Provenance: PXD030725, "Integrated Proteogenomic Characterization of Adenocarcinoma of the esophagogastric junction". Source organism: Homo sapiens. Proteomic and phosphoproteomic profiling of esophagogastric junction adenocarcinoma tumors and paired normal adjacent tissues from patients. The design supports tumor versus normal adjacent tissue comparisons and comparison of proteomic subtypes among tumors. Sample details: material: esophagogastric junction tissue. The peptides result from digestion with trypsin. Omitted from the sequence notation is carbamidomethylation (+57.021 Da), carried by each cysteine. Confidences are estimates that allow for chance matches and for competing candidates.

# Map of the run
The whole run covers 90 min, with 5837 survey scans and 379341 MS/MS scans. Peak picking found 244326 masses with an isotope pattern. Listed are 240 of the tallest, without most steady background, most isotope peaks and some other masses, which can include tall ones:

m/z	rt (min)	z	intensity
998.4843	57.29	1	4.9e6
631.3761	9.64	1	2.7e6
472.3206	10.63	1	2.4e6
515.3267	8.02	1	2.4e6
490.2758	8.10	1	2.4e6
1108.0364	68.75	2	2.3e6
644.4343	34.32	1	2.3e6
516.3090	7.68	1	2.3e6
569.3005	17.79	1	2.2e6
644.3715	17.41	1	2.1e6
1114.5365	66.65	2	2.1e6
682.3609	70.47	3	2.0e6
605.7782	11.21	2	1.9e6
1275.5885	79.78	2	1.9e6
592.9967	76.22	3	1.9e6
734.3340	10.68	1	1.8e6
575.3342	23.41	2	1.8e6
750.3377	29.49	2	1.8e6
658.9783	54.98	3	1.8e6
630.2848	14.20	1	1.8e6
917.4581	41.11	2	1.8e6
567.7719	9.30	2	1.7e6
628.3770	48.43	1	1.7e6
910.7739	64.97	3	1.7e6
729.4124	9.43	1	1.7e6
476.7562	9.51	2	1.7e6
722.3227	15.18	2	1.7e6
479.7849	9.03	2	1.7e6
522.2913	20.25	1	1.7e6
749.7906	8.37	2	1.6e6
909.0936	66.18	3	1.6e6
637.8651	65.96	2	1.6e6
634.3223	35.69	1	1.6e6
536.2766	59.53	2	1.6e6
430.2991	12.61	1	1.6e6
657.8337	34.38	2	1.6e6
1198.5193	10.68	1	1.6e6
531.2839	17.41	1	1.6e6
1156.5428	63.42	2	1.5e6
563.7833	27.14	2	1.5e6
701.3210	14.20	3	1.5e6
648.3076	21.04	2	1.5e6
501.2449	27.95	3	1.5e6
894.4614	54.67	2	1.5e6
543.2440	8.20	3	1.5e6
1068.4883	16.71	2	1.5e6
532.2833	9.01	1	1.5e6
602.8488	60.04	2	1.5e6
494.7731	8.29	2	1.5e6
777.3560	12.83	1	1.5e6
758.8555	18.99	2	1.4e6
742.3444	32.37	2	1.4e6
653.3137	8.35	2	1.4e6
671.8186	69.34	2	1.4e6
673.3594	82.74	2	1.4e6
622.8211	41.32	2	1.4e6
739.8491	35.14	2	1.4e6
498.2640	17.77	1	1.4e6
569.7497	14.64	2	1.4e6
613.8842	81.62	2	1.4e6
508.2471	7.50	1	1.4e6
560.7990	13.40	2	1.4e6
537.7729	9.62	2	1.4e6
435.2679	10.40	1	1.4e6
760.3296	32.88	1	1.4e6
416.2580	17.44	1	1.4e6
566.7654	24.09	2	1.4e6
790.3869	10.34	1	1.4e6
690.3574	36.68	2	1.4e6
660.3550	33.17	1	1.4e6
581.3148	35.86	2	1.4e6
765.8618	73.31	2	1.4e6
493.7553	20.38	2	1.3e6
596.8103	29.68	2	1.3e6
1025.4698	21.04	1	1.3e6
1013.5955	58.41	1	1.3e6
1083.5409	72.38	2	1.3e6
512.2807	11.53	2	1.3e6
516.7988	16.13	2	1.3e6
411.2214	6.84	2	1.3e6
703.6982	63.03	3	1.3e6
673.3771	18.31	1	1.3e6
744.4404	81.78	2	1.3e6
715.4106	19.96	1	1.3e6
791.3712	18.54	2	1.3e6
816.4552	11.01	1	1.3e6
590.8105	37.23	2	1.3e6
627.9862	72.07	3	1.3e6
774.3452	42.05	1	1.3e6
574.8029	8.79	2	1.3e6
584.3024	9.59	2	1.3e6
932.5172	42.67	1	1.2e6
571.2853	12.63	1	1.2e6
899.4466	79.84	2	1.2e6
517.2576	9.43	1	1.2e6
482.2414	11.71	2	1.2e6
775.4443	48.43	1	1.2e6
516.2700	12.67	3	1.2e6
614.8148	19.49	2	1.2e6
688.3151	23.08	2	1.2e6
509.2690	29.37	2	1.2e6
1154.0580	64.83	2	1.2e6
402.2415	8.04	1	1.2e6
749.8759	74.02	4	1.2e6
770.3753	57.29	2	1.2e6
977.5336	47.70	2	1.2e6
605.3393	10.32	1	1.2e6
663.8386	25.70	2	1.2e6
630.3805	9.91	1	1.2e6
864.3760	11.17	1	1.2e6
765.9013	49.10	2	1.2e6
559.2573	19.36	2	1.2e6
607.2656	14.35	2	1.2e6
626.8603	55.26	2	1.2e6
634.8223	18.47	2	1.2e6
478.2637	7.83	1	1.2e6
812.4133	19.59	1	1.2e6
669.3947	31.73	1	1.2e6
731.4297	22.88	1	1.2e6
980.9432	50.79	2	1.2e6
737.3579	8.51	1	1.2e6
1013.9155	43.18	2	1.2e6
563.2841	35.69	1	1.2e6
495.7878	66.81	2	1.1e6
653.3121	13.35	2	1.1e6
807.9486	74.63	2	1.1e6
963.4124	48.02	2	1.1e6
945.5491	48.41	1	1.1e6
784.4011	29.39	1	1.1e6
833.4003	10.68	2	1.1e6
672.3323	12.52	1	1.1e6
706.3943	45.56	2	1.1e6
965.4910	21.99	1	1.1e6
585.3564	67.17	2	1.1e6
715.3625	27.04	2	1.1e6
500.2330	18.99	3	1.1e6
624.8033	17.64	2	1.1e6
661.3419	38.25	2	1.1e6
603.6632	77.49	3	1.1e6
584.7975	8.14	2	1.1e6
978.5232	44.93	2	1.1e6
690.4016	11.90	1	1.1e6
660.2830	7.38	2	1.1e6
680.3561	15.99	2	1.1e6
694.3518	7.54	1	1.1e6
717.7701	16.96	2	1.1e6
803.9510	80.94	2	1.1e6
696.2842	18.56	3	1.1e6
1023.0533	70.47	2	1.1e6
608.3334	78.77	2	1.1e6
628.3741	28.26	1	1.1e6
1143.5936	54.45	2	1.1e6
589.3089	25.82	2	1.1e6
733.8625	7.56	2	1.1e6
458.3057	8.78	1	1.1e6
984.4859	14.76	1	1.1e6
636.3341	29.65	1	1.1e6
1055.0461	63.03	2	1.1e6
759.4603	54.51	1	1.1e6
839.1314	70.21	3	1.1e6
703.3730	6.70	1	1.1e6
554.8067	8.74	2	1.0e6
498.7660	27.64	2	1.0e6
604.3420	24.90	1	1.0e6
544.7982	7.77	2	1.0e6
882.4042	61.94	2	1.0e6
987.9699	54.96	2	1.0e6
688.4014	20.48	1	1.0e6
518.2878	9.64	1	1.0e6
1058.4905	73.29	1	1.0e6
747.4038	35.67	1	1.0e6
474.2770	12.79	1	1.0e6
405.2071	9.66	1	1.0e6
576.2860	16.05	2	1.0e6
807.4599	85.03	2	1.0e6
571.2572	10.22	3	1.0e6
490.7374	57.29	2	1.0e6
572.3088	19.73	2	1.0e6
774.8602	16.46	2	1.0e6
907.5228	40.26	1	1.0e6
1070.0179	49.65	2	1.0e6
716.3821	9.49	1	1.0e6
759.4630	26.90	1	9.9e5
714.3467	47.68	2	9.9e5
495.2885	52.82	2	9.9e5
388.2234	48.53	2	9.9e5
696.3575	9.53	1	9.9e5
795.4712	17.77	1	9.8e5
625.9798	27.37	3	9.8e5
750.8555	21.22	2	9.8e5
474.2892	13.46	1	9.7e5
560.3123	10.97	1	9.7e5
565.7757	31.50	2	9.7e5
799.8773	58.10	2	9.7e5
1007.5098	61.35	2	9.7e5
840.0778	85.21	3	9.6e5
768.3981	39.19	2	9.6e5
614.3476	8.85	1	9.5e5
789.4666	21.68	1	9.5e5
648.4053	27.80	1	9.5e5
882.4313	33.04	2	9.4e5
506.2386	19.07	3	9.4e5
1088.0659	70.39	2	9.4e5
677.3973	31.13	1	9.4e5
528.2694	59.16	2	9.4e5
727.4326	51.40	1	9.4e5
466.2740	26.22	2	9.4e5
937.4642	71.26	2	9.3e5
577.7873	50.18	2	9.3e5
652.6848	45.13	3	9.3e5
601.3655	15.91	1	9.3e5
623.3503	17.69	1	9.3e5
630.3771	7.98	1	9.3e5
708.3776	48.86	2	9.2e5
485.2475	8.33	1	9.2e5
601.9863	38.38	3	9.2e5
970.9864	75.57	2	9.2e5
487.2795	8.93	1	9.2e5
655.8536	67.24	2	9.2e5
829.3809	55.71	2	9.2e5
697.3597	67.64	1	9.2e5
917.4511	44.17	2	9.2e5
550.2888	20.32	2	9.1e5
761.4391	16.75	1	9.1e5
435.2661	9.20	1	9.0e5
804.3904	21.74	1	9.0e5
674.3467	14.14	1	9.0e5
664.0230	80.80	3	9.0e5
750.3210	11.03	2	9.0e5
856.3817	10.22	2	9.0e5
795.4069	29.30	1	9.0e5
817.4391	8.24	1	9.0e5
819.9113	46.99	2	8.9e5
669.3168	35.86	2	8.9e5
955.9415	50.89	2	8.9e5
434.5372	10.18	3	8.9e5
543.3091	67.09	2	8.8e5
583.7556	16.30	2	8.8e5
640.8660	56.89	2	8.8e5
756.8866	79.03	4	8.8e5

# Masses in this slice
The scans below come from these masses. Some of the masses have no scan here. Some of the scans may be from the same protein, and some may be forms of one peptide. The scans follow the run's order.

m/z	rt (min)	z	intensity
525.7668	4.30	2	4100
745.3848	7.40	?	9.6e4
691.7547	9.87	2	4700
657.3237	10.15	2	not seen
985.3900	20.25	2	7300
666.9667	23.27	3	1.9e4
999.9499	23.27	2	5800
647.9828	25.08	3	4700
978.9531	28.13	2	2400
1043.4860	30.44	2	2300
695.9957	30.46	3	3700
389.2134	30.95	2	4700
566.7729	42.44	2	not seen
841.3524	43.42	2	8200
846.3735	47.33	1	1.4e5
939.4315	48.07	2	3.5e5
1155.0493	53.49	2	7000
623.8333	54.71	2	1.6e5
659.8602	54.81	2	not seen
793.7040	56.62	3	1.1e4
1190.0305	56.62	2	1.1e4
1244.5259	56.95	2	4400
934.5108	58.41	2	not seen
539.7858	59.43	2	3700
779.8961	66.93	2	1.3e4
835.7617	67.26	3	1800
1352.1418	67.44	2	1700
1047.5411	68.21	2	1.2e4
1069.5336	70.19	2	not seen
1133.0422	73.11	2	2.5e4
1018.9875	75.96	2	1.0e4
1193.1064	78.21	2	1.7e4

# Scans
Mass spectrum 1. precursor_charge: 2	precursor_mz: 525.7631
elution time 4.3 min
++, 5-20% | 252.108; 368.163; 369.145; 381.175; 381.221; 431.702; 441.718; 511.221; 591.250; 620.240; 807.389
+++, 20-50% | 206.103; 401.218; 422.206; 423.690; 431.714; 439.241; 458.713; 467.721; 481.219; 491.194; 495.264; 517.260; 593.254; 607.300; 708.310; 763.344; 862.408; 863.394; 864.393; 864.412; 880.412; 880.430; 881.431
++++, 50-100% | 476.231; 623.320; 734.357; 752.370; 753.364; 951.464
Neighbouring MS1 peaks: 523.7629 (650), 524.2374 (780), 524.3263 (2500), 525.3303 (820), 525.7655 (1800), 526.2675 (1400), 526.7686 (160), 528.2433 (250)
Possible sequences:
  VAQEQGGHPK, 99%
Protein: Myosin-14 (MYH14, Q7Z406)
Annotated peaks:
381.22  y3
495.26  y5
623.32  y6
752.37  y7
880.43  y8
951.46  y9
476.23  y9++
807.39  b8
734.36  y7-H2O
862.41  y8-H2O
863.39  y8-NH3
431.71  y8-H2O++
467.72  y9-NH3++
517.26  precursor-NH3++
252.11  internal-GGH

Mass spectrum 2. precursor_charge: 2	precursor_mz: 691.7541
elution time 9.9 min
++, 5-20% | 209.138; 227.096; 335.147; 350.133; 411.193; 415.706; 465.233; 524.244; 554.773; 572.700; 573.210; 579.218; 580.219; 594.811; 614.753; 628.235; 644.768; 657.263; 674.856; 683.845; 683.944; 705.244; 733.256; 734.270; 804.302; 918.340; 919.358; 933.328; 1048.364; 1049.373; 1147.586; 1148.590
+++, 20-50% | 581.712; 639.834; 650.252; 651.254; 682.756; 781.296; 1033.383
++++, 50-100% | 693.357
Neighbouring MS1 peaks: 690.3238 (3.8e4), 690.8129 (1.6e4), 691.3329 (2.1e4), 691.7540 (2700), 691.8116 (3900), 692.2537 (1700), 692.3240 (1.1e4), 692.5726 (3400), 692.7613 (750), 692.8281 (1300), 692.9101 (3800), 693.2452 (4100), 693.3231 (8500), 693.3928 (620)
Possible sequences:
  GYEDHMAEDCR, 99%
Protein: ELAV-like protein 1 (ELAVL1, Q15717)
Annotated peaks:
335.15  y2
579.22  y4
650.25  y5
781.30  y6
918.34  y7
1033.38  y8
581.71  y9++
350.13  b3
733.26  b6
804.30  b7
933.33  b8
1048.36  b9
572.70  y9-H2O++
682.76  precursor-H2O++
1049.37  b9 isotope

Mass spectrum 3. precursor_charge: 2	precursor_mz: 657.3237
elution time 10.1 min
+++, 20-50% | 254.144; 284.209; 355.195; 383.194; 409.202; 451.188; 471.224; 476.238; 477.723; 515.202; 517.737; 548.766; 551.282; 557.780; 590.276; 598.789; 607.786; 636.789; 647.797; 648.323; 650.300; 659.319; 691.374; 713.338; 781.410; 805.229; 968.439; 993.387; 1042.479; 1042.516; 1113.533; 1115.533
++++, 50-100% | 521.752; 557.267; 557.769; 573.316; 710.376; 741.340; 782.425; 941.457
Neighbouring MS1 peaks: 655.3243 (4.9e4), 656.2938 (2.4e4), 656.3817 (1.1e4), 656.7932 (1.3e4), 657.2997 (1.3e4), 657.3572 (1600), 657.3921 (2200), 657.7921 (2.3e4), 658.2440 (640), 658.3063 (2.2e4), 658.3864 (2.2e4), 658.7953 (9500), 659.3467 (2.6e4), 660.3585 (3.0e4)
Possible sequences:
  VTATCAHPESLK, 99%
Protein: Leucine-rich repeats and immunoglobulin-like domains protein 1 (LRIG1, Q96JA1)
Annotated peaks:
573.32  y5
710.38  y6
781.41  y7
941.46  y8
471.22  y8++
1042.52  y9
521.75  y9++
1113.53  y10
557.27  y10++
607.79  y11++
741.34  b7
548.77  y10-NH3++
598.79  y11-H2O++
254.14  b3-H2O
355.20  b4-H2O
713.34  a7
648.32  precursor-H2O++
451.19  internal-HPES
557.77  y10++ isotope

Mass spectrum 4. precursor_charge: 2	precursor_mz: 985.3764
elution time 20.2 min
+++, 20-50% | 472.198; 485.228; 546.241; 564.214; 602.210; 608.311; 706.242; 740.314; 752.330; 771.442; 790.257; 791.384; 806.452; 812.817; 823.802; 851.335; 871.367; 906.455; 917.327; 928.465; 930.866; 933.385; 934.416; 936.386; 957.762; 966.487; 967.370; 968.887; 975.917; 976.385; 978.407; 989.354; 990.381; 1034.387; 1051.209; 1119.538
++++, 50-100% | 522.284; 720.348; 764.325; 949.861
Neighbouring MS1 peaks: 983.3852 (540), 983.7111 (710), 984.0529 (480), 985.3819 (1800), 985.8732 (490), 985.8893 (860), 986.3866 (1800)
Possible sequences:
  APCAAACTCAGDSLDCGGR, 60%
Protein: Leucine-rich repeats and immunoglobulin-like domains protein 1 (LRIG1, Q96JA1), if the peptide is right
Annotated peaks:
564.21  y5
764.33  y7
936.39  y9
949.86  y18++
1034.39  b10
990.38  y10-NH3
706.24  y13-NH3++
812.82  y16-NH3++
976.39  precursor-H2O++

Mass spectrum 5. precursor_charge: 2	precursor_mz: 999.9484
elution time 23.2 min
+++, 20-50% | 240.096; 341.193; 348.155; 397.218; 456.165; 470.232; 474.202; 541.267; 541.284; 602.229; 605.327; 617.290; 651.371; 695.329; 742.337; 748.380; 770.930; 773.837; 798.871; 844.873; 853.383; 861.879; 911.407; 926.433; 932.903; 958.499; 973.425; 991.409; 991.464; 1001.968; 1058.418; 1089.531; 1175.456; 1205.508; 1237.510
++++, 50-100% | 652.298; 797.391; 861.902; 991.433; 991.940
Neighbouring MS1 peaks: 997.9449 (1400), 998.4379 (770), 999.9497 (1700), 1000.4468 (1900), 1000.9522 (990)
Possible sequences:
  FEQSASNFYQQQAEGHK, 90%
Protein: Bridging integrator 2 (BIN2, Q9UBW5)
Annotated peaks:
341.19  y3
470.23  y4
541.27  y5
797.39  y7
861.90  y15++
926.43  y16++
911.41  b8
652.30  y6-NH3
853.38  y15-NH3++
474.20  b4-H2O
991.43  precursor-NH3++
991.94  precursor-NH3++ isotope

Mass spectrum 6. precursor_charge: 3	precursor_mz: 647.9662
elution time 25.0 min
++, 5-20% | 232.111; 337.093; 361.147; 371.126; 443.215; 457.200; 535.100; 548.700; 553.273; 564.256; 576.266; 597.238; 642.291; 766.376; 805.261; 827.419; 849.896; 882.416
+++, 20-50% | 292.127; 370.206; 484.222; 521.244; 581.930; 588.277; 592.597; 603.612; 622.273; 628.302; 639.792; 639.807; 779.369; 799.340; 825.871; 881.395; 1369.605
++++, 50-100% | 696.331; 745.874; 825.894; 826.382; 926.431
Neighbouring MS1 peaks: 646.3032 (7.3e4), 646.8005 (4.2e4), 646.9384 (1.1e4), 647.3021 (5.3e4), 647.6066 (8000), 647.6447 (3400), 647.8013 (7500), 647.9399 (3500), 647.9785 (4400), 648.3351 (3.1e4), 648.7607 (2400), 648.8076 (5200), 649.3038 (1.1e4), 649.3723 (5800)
Possible sequences:
  YQCVITNHFGSTYSHK, 90%
Protein: Leucine-rich repeats and immunoglobulin-like domains protein 1 (LRIG1, Q96JA1)
Annotated peaks:
779.37  y7
926.43  y8
639.79  y11++
696.33  y12++
745.87  y13++
825.89  y14++
292.13  b2
881.40  y15-NH3++
642.29  precursor-NH3+++

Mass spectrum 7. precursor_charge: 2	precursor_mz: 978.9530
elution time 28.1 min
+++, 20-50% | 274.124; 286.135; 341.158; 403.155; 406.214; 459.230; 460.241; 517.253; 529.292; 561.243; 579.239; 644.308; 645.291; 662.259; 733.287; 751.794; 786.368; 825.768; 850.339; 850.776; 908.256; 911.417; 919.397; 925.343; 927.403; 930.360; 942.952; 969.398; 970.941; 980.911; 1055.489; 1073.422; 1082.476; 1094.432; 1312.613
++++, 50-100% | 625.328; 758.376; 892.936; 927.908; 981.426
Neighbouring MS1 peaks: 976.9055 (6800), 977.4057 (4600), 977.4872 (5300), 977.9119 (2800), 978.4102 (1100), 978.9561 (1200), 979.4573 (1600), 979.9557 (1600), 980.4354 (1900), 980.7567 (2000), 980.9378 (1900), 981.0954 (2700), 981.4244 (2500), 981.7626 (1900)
Possible sequences:
  PSGFQQIGSEDGEPPQQR, 60%
Protein: Solute carrier family 2, facilitated glucose transporter member 4 (SLC2A4, P14672), if the peptide is right
Annotated peaks:
1055.49  y9
1312.61  y12
645.29  b6
758.38  b7

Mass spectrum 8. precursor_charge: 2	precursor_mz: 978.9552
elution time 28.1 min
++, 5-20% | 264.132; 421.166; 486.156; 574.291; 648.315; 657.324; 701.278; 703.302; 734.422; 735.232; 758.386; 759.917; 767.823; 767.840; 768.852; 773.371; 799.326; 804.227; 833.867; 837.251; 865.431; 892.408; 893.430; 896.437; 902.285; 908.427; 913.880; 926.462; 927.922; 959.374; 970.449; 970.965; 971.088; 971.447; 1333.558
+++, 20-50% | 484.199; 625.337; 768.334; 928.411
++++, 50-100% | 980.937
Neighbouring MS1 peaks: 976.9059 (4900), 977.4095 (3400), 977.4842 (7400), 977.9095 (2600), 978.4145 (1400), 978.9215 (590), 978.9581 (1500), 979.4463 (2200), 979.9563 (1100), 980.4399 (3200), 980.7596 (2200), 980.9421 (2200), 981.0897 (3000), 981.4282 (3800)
Possible sequences:
  PSGFQQIGSEDGEPPQQR, 60%
Protein: Solute carrier family 2, facilitated glucose transporter member 4 (SLC2A4, P14672), if the peptide is right
Annotated peaks:
625.34  y5
758.39  b7
908.43  y8-H2O
970.45  precursor-NH3++

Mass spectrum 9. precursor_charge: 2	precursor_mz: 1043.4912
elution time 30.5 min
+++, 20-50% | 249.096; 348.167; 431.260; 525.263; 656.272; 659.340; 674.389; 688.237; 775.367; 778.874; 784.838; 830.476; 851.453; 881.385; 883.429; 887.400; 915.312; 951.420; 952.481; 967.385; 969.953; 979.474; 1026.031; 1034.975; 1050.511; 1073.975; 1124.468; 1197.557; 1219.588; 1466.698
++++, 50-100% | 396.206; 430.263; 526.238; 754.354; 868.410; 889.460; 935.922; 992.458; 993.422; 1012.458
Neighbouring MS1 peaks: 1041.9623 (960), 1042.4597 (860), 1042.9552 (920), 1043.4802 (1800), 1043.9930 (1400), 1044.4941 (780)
Possible sequences:
  AVSMHEVNTEVTENDPVSK, 90%
Protein: Sodium/calcium exchanger 1 (SLC8A1, P32418)
Annotated peaks:
430.26  y4
659.34  y6
526.24  b5
754.35  b7
868.41  b8
1197.56  b11
951.42  b9-H2O
1034.98  precursor-NH3++

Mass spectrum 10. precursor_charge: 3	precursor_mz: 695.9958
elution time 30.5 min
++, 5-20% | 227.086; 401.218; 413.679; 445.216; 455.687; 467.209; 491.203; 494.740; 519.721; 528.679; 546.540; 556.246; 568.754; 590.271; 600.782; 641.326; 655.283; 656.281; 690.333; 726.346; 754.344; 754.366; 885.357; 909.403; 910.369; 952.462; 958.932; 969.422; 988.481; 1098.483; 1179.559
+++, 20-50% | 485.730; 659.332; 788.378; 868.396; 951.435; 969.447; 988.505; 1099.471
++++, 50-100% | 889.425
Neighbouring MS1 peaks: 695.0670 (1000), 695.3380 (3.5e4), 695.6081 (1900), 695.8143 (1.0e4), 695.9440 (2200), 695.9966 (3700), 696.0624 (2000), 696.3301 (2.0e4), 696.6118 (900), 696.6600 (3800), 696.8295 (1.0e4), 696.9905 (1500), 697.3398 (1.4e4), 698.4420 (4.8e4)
The same neutral mass as scan 9, at another charge and at about the same time. Shared peaks include that scan's b7, b8 and y6.
Possible sequences:
  AVSMHEVNTEVTENDPVSK, 90%
Protein: Sodium/calcium exchanger 1 (SLC8A1, P32418)
Annotated peaks:
659.33  y6
788.38  y7
889.43  y8
445.22  y8++
988.51  y9
655.28  b6
754.37  b7
868.40  b8
969.45  b9
1098.48  b10
641.33  y6-H2O
600.78  y11-H2O++
951.44  b9-H2O
1179.56  b11-H2O
590.27  b11-H2O++
690.33  precursor-NH3+++

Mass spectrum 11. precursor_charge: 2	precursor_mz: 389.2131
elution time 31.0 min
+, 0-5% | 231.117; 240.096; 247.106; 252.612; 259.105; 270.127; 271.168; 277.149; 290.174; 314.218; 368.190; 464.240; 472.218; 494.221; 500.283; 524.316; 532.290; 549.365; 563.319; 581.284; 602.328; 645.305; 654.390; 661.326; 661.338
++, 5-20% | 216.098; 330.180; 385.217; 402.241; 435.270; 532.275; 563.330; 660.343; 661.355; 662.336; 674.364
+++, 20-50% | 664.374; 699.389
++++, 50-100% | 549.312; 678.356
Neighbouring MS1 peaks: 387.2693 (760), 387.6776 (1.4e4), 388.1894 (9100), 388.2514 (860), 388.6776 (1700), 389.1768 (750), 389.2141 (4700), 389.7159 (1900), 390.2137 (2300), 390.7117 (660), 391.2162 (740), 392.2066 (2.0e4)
Possible sequences: no peptide assigned

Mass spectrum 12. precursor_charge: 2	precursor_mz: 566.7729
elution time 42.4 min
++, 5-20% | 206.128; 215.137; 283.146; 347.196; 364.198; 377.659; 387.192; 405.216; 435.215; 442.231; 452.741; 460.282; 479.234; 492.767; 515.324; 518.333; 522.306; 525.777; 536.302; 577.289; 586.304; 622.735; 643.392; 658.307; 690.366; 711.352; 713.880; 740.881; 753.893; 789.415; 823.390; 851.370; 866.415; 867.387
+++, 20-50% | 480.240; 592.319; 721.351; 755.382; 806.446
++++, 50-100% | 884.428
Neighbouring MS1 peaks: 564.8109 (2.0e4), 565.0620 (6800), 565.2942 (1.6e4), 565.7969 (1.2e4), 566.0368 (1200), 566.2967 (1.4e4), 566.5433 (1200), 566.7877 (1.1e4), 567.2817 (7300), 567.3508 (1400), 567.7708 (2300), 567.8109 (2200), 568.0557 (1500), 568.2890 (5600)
Possible sequences:
  LNHNLYEVM, 95%
Protein: Bridging integrator 2 (BIN2, Q9UBW5)
Annotated peaks:
479.23  b4
592.32  b5
755.38  b6
884.43  b7
866.42  b7-H2O
867.39  b7-NH3

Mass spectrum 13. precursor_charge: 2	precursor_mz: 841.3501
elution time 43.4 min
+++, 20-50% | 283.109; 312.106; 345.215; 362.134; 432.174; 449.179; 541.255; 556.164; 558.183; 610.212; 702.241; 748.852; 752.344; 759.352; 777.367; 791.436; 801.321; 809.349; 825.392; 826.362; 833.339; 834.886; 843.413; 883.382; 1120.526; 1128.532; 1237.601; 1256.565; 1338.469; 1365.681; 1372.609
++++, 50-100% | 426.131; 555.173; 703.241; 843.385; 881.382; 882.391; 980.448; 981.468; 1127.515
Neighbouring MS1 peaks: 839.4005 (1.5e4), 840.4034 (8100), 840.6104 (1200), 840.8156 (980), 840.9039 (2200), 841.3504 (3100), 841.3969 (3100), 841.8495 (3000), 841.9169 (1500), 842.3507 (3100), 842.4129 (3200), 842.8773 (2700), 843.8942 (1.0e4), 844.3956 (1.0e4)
Possible sequences:
  M[Oxidation]YDEFVEDYEPTK, 99%
Protein: Ras-related protein Ral-B (RALB, P11234) (or a close relative)
Annotated peaks:
345.22  y3
752.34  y6
881.38  y7
980.45  y8
1127.52  y9
1256.57  y10
426.13  b3
555.17  b4
702.24  b5
801.32  b6
362.13  b3-CH4SO
283.11  a2
809.35  precursor-CH4SO++

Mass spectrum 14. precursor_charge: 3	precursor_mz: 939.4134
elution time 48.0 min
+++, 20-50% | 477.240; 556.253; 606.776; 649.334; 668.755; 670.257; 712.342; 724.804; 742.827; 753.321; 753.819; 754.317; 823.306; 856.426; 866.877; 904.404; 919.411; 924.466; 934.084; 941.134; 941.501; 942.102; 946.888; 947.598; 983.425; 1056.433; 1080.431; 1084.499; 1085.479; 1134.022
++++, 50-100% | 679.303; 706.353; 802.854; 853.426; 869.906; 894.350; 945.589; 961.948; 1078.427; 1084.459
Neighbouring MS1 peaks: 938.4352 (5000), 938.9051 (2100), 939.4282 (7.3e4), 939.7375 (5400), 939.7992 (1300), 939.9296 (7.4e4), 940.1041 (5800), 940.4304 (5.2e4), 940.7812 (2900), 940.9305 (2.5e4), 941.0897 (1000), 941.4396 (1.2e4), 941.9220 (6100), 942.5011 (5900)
Possible sequences:
  HQGPCDQAPSPCLGVQCAFGATCAVK, 90%
Protein: Agrin (AGRN, O00468)
Annotated peaks:
477.24  y4
649.33  y6
706.35  y7
853.43  y8
924.47  y9
1084.50  y10
606.78  y11++
869.91  y16++
961.95  y18++
823.31  b7
894.35  b8
1078.43  b10
724.80  b13++
753.32  b14++
802.85  b15++
866.88  b16++
946.89  b17++
1084.46  b20++
904.40  y17-H2O++
753.82  b14++ isotope
754.32  b14++ 2nd isotope

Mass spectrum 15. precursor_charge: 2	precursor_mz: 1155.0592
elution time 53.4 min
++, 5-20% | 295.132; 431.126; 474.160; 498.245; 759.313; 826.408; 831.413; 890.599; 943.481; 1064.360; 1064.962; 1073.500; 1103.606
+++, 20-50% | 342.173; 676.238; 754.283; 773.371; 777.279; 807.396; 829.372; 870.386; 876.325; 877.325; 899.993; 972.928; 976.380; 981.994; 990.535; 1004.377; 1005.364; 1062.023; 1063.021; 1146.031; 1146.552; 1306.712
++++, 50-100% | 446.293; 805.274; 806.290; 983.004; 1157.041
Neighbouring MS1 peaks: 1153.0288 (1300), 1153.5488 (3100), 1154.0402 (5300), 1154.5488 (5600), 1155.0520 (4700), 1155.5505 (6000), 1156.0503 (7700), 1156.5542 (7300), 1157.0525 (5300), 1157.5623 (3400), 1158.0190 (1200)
Possible sequences:
  ADCPTMEAQTTLTTNDIVISK, 90%
Protein: Protein Red (IK, Q13123)
Annotated peaks:
446.29  y4
990.54  y9
1103.61  y10
981.99  y18++
1062.02  y19++
676.24  b6
805.27  b7
876.33  b8
1004.38  b9
777.28  a7
976.38  a9
1146.03  precursor-H2O++
1146.55  precursor-NH3++
474.16  internal-DCPT
877.33  b8 isotope

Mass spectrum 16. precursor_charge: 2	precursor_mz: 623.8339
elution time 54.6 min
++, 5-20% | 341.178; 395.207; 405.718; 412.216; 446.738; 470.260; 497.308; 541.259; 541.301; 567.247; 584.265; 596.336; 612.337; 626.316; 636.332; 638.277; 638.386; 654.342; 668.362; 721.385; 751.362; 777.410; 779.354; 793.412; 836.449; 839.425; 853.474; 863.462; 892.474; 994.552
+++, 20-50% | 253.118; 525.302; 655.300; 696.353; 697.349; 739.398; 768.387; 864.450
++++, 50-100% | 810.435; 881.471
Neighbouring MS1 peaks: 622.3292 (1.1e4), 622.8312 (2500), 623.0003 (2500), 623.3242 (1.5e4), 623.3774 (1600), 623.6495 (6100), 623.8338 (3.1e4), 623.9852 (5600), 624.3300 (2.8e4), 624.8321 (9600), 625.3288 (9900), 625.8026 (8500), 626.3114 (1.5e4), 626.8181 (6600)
Possible sequences:
  GPSGLLLYNGQK, 30%
Protein: Agrin (AGRN, O00468), if the peptide is right
Annotated peaks:
412.22  b5
525.30  b6
638.39  b7
497.31  a6

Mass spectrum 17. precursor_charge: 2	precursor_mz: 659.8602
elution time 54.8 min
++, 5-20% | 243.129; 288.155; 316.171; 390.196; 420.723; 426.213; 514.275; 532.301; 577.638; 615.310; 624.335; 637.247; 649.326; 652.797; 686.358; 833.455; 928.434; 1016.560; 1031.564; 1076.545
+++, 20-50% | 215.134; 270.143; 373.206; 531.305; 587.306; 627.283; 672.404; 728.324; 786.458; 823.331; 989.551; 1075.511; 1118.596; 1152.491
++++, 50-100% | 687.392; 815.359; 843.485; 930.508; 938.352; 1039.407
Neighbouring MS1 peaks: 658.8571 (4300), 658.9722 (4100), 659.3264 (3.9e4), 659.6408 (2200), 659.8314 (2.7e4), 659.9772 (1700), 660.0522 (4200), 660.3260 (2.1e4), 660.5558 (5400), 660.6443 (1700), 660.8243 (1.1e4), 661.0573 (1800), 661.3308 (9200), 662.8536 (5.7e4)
Possible sequences:
  SLSTSGVGVGWIR, 99%
Protein: Immunoglobulin heavy variable 2-5 (IGHV2-5, P01817)
Annotated peaks:
531.31  y4
687.39  y6
786.46  y7
843.49  y8
930.51  y9
1031.56  y10
1118.60  y11
288.16  b3
514.28  y4-NH3
270.14  b3-H2O

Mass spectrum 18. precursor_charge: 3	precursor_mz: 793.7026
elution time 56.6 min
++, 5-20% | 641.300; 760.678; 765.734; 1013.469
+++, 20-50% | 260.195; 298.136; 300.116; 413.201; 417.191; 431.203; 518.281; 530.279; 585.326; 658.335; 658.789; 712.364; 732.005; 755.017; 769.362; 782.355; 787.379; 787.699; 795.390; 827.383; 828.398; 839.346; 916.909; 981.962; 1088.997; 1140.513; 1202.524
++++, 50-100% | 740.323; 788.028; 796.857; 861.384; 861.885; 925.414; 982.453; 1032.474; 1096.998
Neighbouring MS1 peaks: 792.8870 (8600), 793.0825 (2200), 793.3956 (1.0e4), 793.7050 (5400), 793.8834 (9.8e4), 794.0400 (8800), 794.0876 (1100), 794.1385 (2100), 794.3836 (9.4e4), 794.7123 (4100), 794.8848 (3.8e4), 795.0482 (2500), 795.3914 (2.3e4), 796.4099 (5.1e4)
Possible sequences:
  VSETLQEIYSSEWDGHEELK, 99%
Protein: Bridging integrator 2 (BIN2, Q9UBW5)
Annotated peaks:
260.20  y2
518.28  y4
712.36  y6
827.38  y7
1013.47  y8
658.79  y11++
740.32  y12++
796.86  y13++
861.38  y14++
925.41  y15++
981.96  y16++
1032.47  y17++
1097.00  y18++
1140.51  y19++
760.68  y19+++
417.19  b4
530.28  b5
658.34  b6
787.38  b7
916.91  y15-NH3++
298.14  b3-H2O
769.36  b7-H2O
787.70  precursor-H2O+++
788.03  precursor-NH3+++
861.89  y14++ isotope

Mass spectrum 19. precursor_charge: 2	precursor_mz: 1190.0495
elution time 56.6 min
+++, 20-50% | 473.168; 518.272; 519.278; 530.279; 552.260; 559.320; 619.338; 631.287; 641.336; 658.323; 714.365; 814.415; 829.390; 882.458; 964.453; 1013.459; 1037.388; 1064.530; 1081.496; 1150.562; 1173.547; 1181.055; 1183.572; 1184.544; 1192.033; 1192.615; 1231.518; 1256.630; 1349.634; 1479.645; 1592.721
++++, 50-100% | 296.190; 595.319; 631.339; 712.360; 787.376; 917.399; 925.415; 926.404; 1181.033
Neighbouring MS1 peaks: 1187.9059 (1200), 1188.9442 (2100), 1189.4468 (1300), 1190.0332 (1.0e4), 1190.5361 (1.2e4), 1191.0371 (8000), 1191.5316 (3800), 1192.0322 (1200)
The same neutral mass as scan 18, in a different charge state and at about the same time. The peaks in common include scan 18's b5, b7, y4, y6, y8 and y15++.
Possible sequences:
  VSETLQEIYSSEWDGHEELK, 90%
Protein: Bridging integrator 2 (BIN2, Q9UBW5)
Annotated peaks:
518.27  y4
712.36  y6
1013.46  y8
1479.65  y12
1592.72  y13
925.42  y15++
530.28  b5
787.38  b7
1150.56  b10
882.46  b8-H2O
1349.63  b12-NH3
1181.06  precursor-H2O++

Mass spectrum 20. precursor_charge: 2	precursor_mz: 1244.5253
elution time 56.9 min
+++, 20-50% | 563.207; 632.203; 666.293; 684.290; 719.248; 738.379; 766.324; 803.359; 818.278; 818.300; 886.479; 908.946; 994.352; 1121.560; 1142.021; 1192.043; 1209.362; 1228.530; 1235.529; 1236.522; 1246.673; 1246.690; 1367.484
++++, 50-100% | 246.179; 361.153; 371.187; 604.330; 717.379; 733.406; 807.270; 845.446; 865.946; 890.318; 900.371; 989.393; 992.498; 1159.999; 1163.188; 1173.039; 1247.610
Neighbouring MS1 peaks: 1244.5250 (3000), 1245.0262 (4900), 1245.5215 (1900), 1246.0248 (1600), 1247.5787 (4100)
Possible sequences:
  GGGEDFEDTCGELEFQNDEIVK, 90%
Protein: Sodium/calcium exchanger 1 (SLC8A1, P32418)
Annotated peaks:
246.18  y2
717.38  y6
845.45  y7
992.50  y8
1121.56  y9
563.21  b6
807.27  b8
1367.48  b13
890.32  b9-H2O
1235.53  precursor-H2O++

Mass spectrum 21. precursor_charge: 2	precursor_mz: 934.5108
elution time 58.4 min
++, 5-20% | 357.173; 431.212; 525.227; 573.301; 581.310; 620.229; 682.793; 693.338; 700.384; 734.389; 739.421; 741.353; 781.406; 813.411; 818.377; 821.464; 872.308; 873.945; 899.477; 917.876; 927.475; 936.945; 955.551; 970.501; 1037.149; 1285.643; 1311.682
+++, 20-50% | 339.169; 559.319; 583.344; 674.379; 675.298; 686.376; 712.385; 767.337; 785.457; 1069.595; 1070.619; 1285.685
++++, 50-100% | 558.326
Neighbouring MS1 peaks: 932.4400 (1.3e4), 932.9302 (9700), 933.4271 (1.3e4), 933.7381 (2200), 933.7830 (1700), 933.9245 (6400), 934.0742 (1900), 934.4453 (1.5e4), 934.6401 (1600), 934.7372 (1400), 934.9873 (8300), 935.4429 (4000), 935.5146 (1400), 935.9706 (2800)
Possible sequences:
  EVKLLESGGGLVQPGGSLK, 90%
Annotated peaks:
558.33  y6
686.38  y7
785.46  y8
955.55  y10
1069.60  y12
1285.69  y14
970.50  b10

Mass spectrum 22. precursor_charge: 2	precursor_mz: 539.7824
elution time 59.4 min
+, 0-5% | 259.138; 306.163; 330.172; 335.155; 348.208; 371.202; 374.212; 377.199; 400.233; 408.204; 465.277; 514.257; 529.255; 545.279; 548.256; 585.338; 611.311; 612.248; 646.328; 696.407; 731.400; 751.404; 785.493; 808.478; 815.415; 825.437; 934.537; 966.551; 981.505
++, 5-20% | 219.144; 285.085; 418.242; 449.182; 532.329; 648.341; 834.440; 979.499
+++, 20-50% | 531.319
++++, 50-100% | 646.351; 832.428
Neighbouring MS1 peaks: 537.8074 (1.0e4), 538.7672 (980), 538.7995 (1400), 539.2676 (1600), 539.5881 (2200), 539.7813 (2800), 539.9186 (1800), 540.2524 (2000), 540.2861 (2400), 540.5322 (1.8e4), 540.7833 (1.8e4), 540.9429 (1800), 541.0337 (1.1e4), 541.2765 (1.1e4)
Possible sequences:
  VFWDLAATR, 99%
Protein: Protein CLN8 (CLN8, Q9UBY8)
Annotated peaks:
418.24  y4
531.32  y5
646.35  y6
832.43  y7
979.50  y8
548.26  b4
259.14  y2-NH3
330.17  y3-NH3
400.23  y4-H2O
815.42  y7-NH3
408.20  y7-NH3++
449.18  internal-FWD

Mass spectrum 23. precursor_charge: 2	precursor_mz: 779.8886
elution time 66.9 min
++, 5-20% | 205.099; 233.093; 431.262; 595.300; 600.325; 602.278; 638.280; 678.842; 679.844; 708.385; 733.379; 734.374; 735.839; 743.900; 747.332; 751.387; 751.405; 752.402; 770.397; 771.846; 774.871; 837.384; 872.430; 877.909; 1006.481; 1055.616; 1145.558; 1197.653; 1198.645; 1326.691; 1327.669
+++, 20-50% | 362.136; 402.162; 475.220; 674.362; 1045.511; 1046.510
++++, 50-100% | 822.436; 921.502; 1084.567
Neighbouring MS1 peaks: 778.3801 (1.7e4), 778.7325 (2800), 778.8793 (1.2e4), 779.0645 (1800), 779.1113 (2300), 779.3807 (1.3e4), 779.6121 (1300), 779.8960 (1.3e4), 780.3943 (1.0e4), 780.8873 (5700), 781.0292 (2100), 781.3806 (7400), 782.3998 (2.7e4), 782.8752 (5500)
Possible sequences:
  TMEIYVAQFSEIK, 99%
Protein: Bridging integrator 2 (BIN2, Q9UBW5)
Annotated peaks:
751.41  y6
822.44  y7
921.50  y8
1084.57  y9
1197.65  y10
1326.69  y11
233.09  b2
362.14  b3
475.22  b4
638.28  b5
733.38  y6-H2O
734.37  y6-NH3
205.10  a2

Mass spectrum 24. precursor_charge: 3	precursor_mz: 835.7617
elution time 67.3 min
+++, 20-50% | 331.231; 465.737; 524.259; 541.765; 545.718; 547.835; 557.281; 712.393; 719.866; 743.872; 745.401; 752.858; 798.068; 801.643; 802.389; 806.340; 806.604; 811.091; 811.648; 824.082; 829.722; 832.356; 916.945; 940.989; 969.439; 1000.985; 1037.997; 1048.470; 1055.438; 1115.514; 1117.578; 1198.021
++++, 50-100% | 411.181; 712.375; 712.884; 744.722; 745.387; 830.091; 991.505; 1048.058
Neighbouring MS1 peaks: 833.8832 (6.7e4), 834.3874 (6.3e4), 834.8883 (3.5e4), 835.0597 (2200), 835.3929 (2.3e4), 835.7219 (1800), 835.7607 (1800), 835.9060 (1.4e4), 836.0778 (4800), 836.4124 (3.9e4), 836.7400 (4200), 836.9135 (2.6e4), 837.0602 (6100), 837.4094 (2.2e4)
Possible sequences:
  LCHITSGEALPLDHTLETWIAK, 90%
Protein: AN1-type zinc finger protein 1 (ZFAND1, Q8TCF1)
Annotated peaks:
331.23  y3
712.38  y12++
940.99  y17++
991.51  y18++
1048.06  y19++
744.72  y20+++
798.07  y21+++
411.18  b3
524.26  b4
969.44  b9
541.77  b10++
830.09  precursor-NH3+++

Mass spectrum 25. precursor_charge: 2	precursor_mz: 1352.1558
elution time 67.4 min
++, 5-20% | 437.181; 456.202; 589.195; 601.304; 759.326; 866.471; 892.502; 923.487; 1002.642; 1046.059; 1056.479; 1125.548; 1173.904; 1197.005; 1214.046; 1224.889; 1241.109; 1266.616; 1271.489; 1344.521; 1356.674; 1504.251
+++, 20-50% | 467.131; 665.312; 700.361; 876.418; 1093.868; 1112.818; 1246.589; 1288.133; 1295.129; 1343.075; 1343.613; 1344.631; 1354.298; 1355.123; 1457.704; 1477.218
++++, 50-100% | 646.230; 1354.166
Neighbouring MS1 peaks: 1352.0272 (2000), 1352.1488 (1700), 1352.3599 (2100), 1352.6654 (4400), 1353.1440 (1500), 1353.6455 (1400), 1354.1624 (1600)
Possible sequences:
  TPSLLEQEVKPSTELEYLGPDEND, 60%
Protein: Solute carrier family 2, facilitated glucose transporter member 4 (SLC2A4, P14672), if the peptide is right
Annotated peaks:
646.23  y6
759.33  y7
1343.61  precursor-NH3++

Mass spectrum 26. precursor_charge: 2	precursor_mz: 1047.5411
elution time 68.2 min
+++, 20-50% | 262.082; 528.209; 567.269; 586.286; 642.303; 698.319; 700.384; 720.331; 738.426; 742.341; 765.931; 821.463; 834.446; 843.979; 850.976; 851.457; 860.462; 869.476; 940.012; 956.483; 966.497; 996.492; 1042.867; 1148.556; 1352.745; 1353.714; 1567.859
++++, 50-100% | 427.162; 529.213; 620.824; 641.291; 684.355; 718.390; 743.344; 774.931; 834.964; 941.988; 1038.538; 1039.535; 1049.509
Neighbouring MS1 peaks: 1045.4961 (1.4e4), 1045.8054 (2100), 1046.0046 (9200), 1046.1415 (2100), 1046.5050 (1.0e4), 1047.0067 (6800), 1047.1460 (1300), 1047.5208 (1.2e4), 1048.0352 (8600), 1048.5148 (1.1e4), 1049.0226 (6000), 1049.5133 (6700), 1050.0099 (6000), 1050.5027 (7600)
Possible sequences:
  ESGPTLVKPTQTLTLTCTF, 90%
Protein: Immunoglobulin heavy variable 2-5 (IGHV2-5, P01817)
Annotated peaks:
427.16  y3
528.21  y4
641.29  y5
742.34  y6
956.48  y8
684.36  b7
1352.75  b13
567.27  b6-H2O
718.39  b14-H2O++
774.93  b15-H2O++
1038.54  precursor-H2O++

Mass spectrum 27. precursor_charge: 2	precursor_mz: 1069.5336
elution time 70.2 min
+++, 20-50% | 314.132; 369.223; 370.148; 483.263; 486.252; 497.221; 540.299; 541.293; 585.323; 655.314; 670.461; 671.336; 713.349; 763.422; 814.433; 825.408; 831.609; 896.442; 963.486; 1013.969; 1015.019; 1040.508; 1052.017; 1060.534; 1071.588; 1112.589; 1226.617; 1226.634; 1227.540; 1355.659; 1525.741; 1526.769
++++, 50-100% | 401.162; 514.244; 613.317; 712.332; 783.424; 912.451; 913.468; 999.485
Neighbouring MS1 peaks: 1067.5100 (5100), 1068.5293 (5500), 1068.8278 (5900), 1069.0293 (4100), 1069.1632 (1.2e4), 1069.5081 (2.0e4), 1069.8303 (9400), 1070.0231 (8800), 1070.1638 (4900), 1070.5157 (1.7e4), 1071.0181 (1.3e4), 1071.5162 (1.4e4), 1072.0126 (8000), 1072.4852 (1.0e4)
Possible sequences:
  DVEGIVGLEQVSSLGDGPPGGR, 99%
Protein: Myosin-14 (MYH14, Q7Z406)
Annotated peaks:
483.26  y5
540.30  y6
655.31  y7
712.33  y8
825.41  y9
999.49  y11
1226.62  y13
1355.66  y14
1525.74  y16
401.16  b4
514.24  b5
613.32  b6
783.42  b8
912.45  b9
1040.51  b10
1226.63  b12
486.25  a5
585.32  a6
1060.53  precursor-H2O++

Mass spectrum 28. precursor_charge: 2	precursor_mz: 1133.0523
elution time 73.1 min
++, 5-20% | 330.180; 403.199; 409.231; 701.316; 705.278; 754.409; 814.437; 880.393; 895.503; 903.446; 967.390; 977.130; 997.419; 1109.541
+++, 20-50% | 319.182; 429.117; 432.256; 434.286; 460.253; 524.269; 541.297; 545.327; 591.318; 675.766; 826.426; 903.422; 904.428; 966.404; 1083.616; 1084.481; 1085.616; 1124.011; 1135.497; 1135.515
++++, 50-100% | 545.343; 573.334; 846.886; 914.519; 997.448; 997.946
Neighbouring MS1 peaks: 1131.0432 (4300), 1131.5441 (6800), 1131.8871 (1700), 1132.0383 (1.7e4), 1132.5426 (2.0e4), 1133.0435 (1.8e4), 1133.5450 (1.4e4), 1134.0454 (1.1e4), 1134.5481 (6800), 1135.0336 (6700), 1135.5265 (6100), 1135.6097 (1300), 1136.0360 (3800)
Possible sequences: unknown

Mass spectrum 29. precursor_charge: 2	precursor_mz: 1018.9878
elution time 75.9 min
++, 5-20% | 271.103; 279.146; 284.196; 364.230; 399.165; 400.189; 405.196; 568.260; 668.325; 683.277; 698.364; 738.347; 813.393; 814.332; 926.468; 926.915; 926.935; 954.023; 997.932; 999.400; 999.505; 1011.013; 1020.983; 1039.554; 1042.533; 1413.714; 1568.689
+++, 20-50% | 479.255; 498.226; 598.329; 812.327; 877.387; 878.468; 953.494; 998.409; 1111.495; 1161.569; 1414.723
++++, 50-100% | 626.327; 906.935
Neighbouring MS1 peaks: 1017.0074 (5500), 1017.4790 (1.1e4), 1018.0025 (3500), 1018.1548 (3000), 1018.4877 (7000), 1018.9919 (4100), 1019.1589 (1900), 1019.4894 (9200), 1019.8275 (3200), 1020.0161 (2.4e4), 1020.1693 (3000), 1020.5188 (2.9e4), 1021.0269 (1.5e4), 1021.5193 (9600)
Possible sequences:
  AIVWNNDLLWEDYEEK, 99%
Protein: Bridging integrator 2 (BIN2, Q9UBW5)
Annotated peaks:
405.20  y3
568.26  y4
683.28  y5
812.33  y6
998.41  y7
1111.50  y8
877.39  y13++
926.92  y14++
284.20  b3
698.36  b6
813.39  b7
926.47  b8
1039.55  b9

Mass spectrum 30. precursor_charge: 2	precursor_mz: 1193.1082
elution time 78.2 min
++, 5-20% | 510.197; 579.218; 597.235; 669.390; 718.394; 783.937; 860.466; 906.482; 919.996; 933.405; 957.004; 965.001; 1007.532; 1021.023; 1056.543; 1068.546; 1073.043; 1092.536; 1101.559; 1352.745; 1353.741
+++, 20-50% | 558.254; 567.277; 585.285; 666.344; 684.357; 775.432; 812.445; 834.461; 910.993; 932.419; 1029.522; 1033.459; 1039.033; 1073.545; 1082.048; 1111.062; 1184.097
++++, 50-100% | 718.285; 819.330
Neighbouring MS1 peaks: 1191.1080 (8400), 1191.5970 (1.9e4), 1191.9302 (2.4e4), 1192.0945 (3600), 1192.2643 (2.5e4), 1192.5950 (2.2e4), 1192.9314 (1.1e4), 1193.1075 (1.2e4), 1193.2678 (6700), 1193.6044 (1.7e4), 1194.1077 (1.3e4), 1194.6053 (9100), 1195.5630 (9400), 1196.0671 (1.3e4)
Against scan 26, this peptide measures about 291.13 Da heavier. Recurring here: scan 26's b7 and b13. Shifted by that mass: scan 26's y3 to 718.29 (y6 here), y4 to 819.33 (y7 here), y5 to 932.42 (y8 here), y6 to 1033.46 (y9 here).
Possible sequences:
  ESGPTLVKPTQTLTLTCTFSGF, 99%
Protein: Immunoglobulin heavy variable 2-5 (IGHV2-5, P01817)
Annotated peaks:
558.25  y5
718.29  y6
819.33  y7
932.42  y8
1033.46  y9
1056.54  y19++
585.29  b6
684.36  b7
812.45  b8
1352.75  b13
783.94  b15++
834.46  b16++
965.00  b18++
1082.05  b20++
567.28  b6-H2O
666.34  b7-H2O
718.39  b14-H2O++
775.43  b15-NH3++
1029.52  b19-H2O++
1073.04  b20-H2O++
1073.55  b20-NH3++
1101.56  b21-H2O++
1184.10  precursor-H2O++
510.20  internal-TCTF
1353.74  b13 isotope

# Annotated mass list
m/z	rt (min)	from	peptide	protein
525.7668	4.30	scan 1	VAQEQGGHPK	MYH14
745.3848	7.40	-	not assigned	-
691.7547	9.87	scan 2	GYEDHMAEDCR	ELAVL1
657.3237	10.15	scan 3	VTATCAHPESLK	LRIG1
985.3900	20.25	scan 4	APCAAACTCAGDSLDCGGR (uncertain)	LRIG1, if the peptide is right
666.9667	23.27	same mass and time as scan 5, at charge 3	FEQSASNFYQQQAEGHK	BIN2
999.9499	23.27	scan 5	FEQSASNFYQQQAEGHK	BIN2
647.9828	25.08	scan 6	YQCVITNHFGSTYSHK	LRIG1
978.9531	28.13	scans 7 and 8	PSGFQQIGSEDGEPPQQR (uncertain)	SLC2A4, if the peptide is right
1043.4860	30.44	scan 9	AVSMHEVNTEVTENDPVSK	SLC8A1
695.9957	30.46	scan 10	AVSMHEVNTEVTENDPVSK	SLC8A1
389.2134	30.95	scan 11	not assigned	-
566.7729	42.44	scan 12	LNHNLYEVM	BIN2
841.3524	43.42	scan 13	M[Oxidation]YDEFVEDYEPTK	RALB (or a close relative)
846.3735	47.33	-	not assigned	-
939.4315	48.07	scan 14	HQGPCDQAPSPCLGVQCAFGATCAVK	AGRN
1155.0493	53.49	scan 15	ADCPTMEAQTTLTTNDIVISK	IK
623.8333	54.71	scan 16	GPSGLLLYNGQK (only a guess)	AGRN, if the peptide is right
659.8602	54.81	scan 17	SLSTSGVGVGWIR	IGHV2-5
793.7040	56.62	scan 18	VSETLQEIYSSEWDGHEELK	BIN2
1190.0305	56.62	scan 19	VSETLQEIYSSEWDGHEELK	BIN2
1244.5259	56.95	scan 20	GGGEDFEDTCGELEFQNDEIVK	SLC8A1
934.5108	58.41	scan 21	EVKLLESGGGLVQPGGSLK	-
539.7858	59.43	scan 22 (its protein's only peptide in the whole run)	VFWDLAATR	CLN8 (rests on one peptide)
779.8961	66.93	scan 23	TMEIYVAQFSEIK	BIN2
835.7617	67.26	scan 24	LCHITSGEALPLDHTLETWIAK	ZFAND1
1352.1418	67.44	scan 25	TPSLLEQEVKPSTELEYLGPDEND (uncertain)	SLC2A4, if the peptide is right
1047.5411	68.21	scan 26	ESGPTLVKPTQTLTLTCTF	IGHV2-5
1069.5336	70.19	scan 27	DVEGIVGLEQVSSLGDGPPGGR	MYH14
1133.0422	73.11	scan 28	not assigned	-
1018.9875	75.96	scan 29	AIVWNNDLLWEDYEEK	BIN2
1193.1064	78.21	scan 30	ESGPTLVKPTQTLTLTCTFSGF	IGHV2-5

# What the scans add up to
- Scans 1 and 27: 2 peptides of Myosin-14 (MYH14, Q7Z406). These scans cover residues 572-581 and 640-661 of its 1995 residues.
- Scans 3 and 6: 2 peptides of Leucine-rich repeats and immunoglobulin-like domains protein 1 (LRIG1, Q96JA1). These scans cover residues 464-475 and 575-590 of its 1093 residues. Scan 4 may belong here too.
- Scans 5, 12, 18, 19, 23 and 29: 5 peptides of Bridging integrator 2 (BIN2, Q9UBW5). These scans cover residues 43-59, 81-116, 124-136 and 227-235 of its 565 residues.
- Scans 9, 10 and 20: 2 peptides of Sodium/calcium exchanger 1 (SLC8A1, P32418). These scans cover residues 390-408 and 583-604 of its 973 residues.
- Scans 17, 26 and 30: 3 peptides of Immunoglobulin heavy variable 2-5 (IGHV2-5, P01817). These scans cover residues 25-59 of its 119 residues.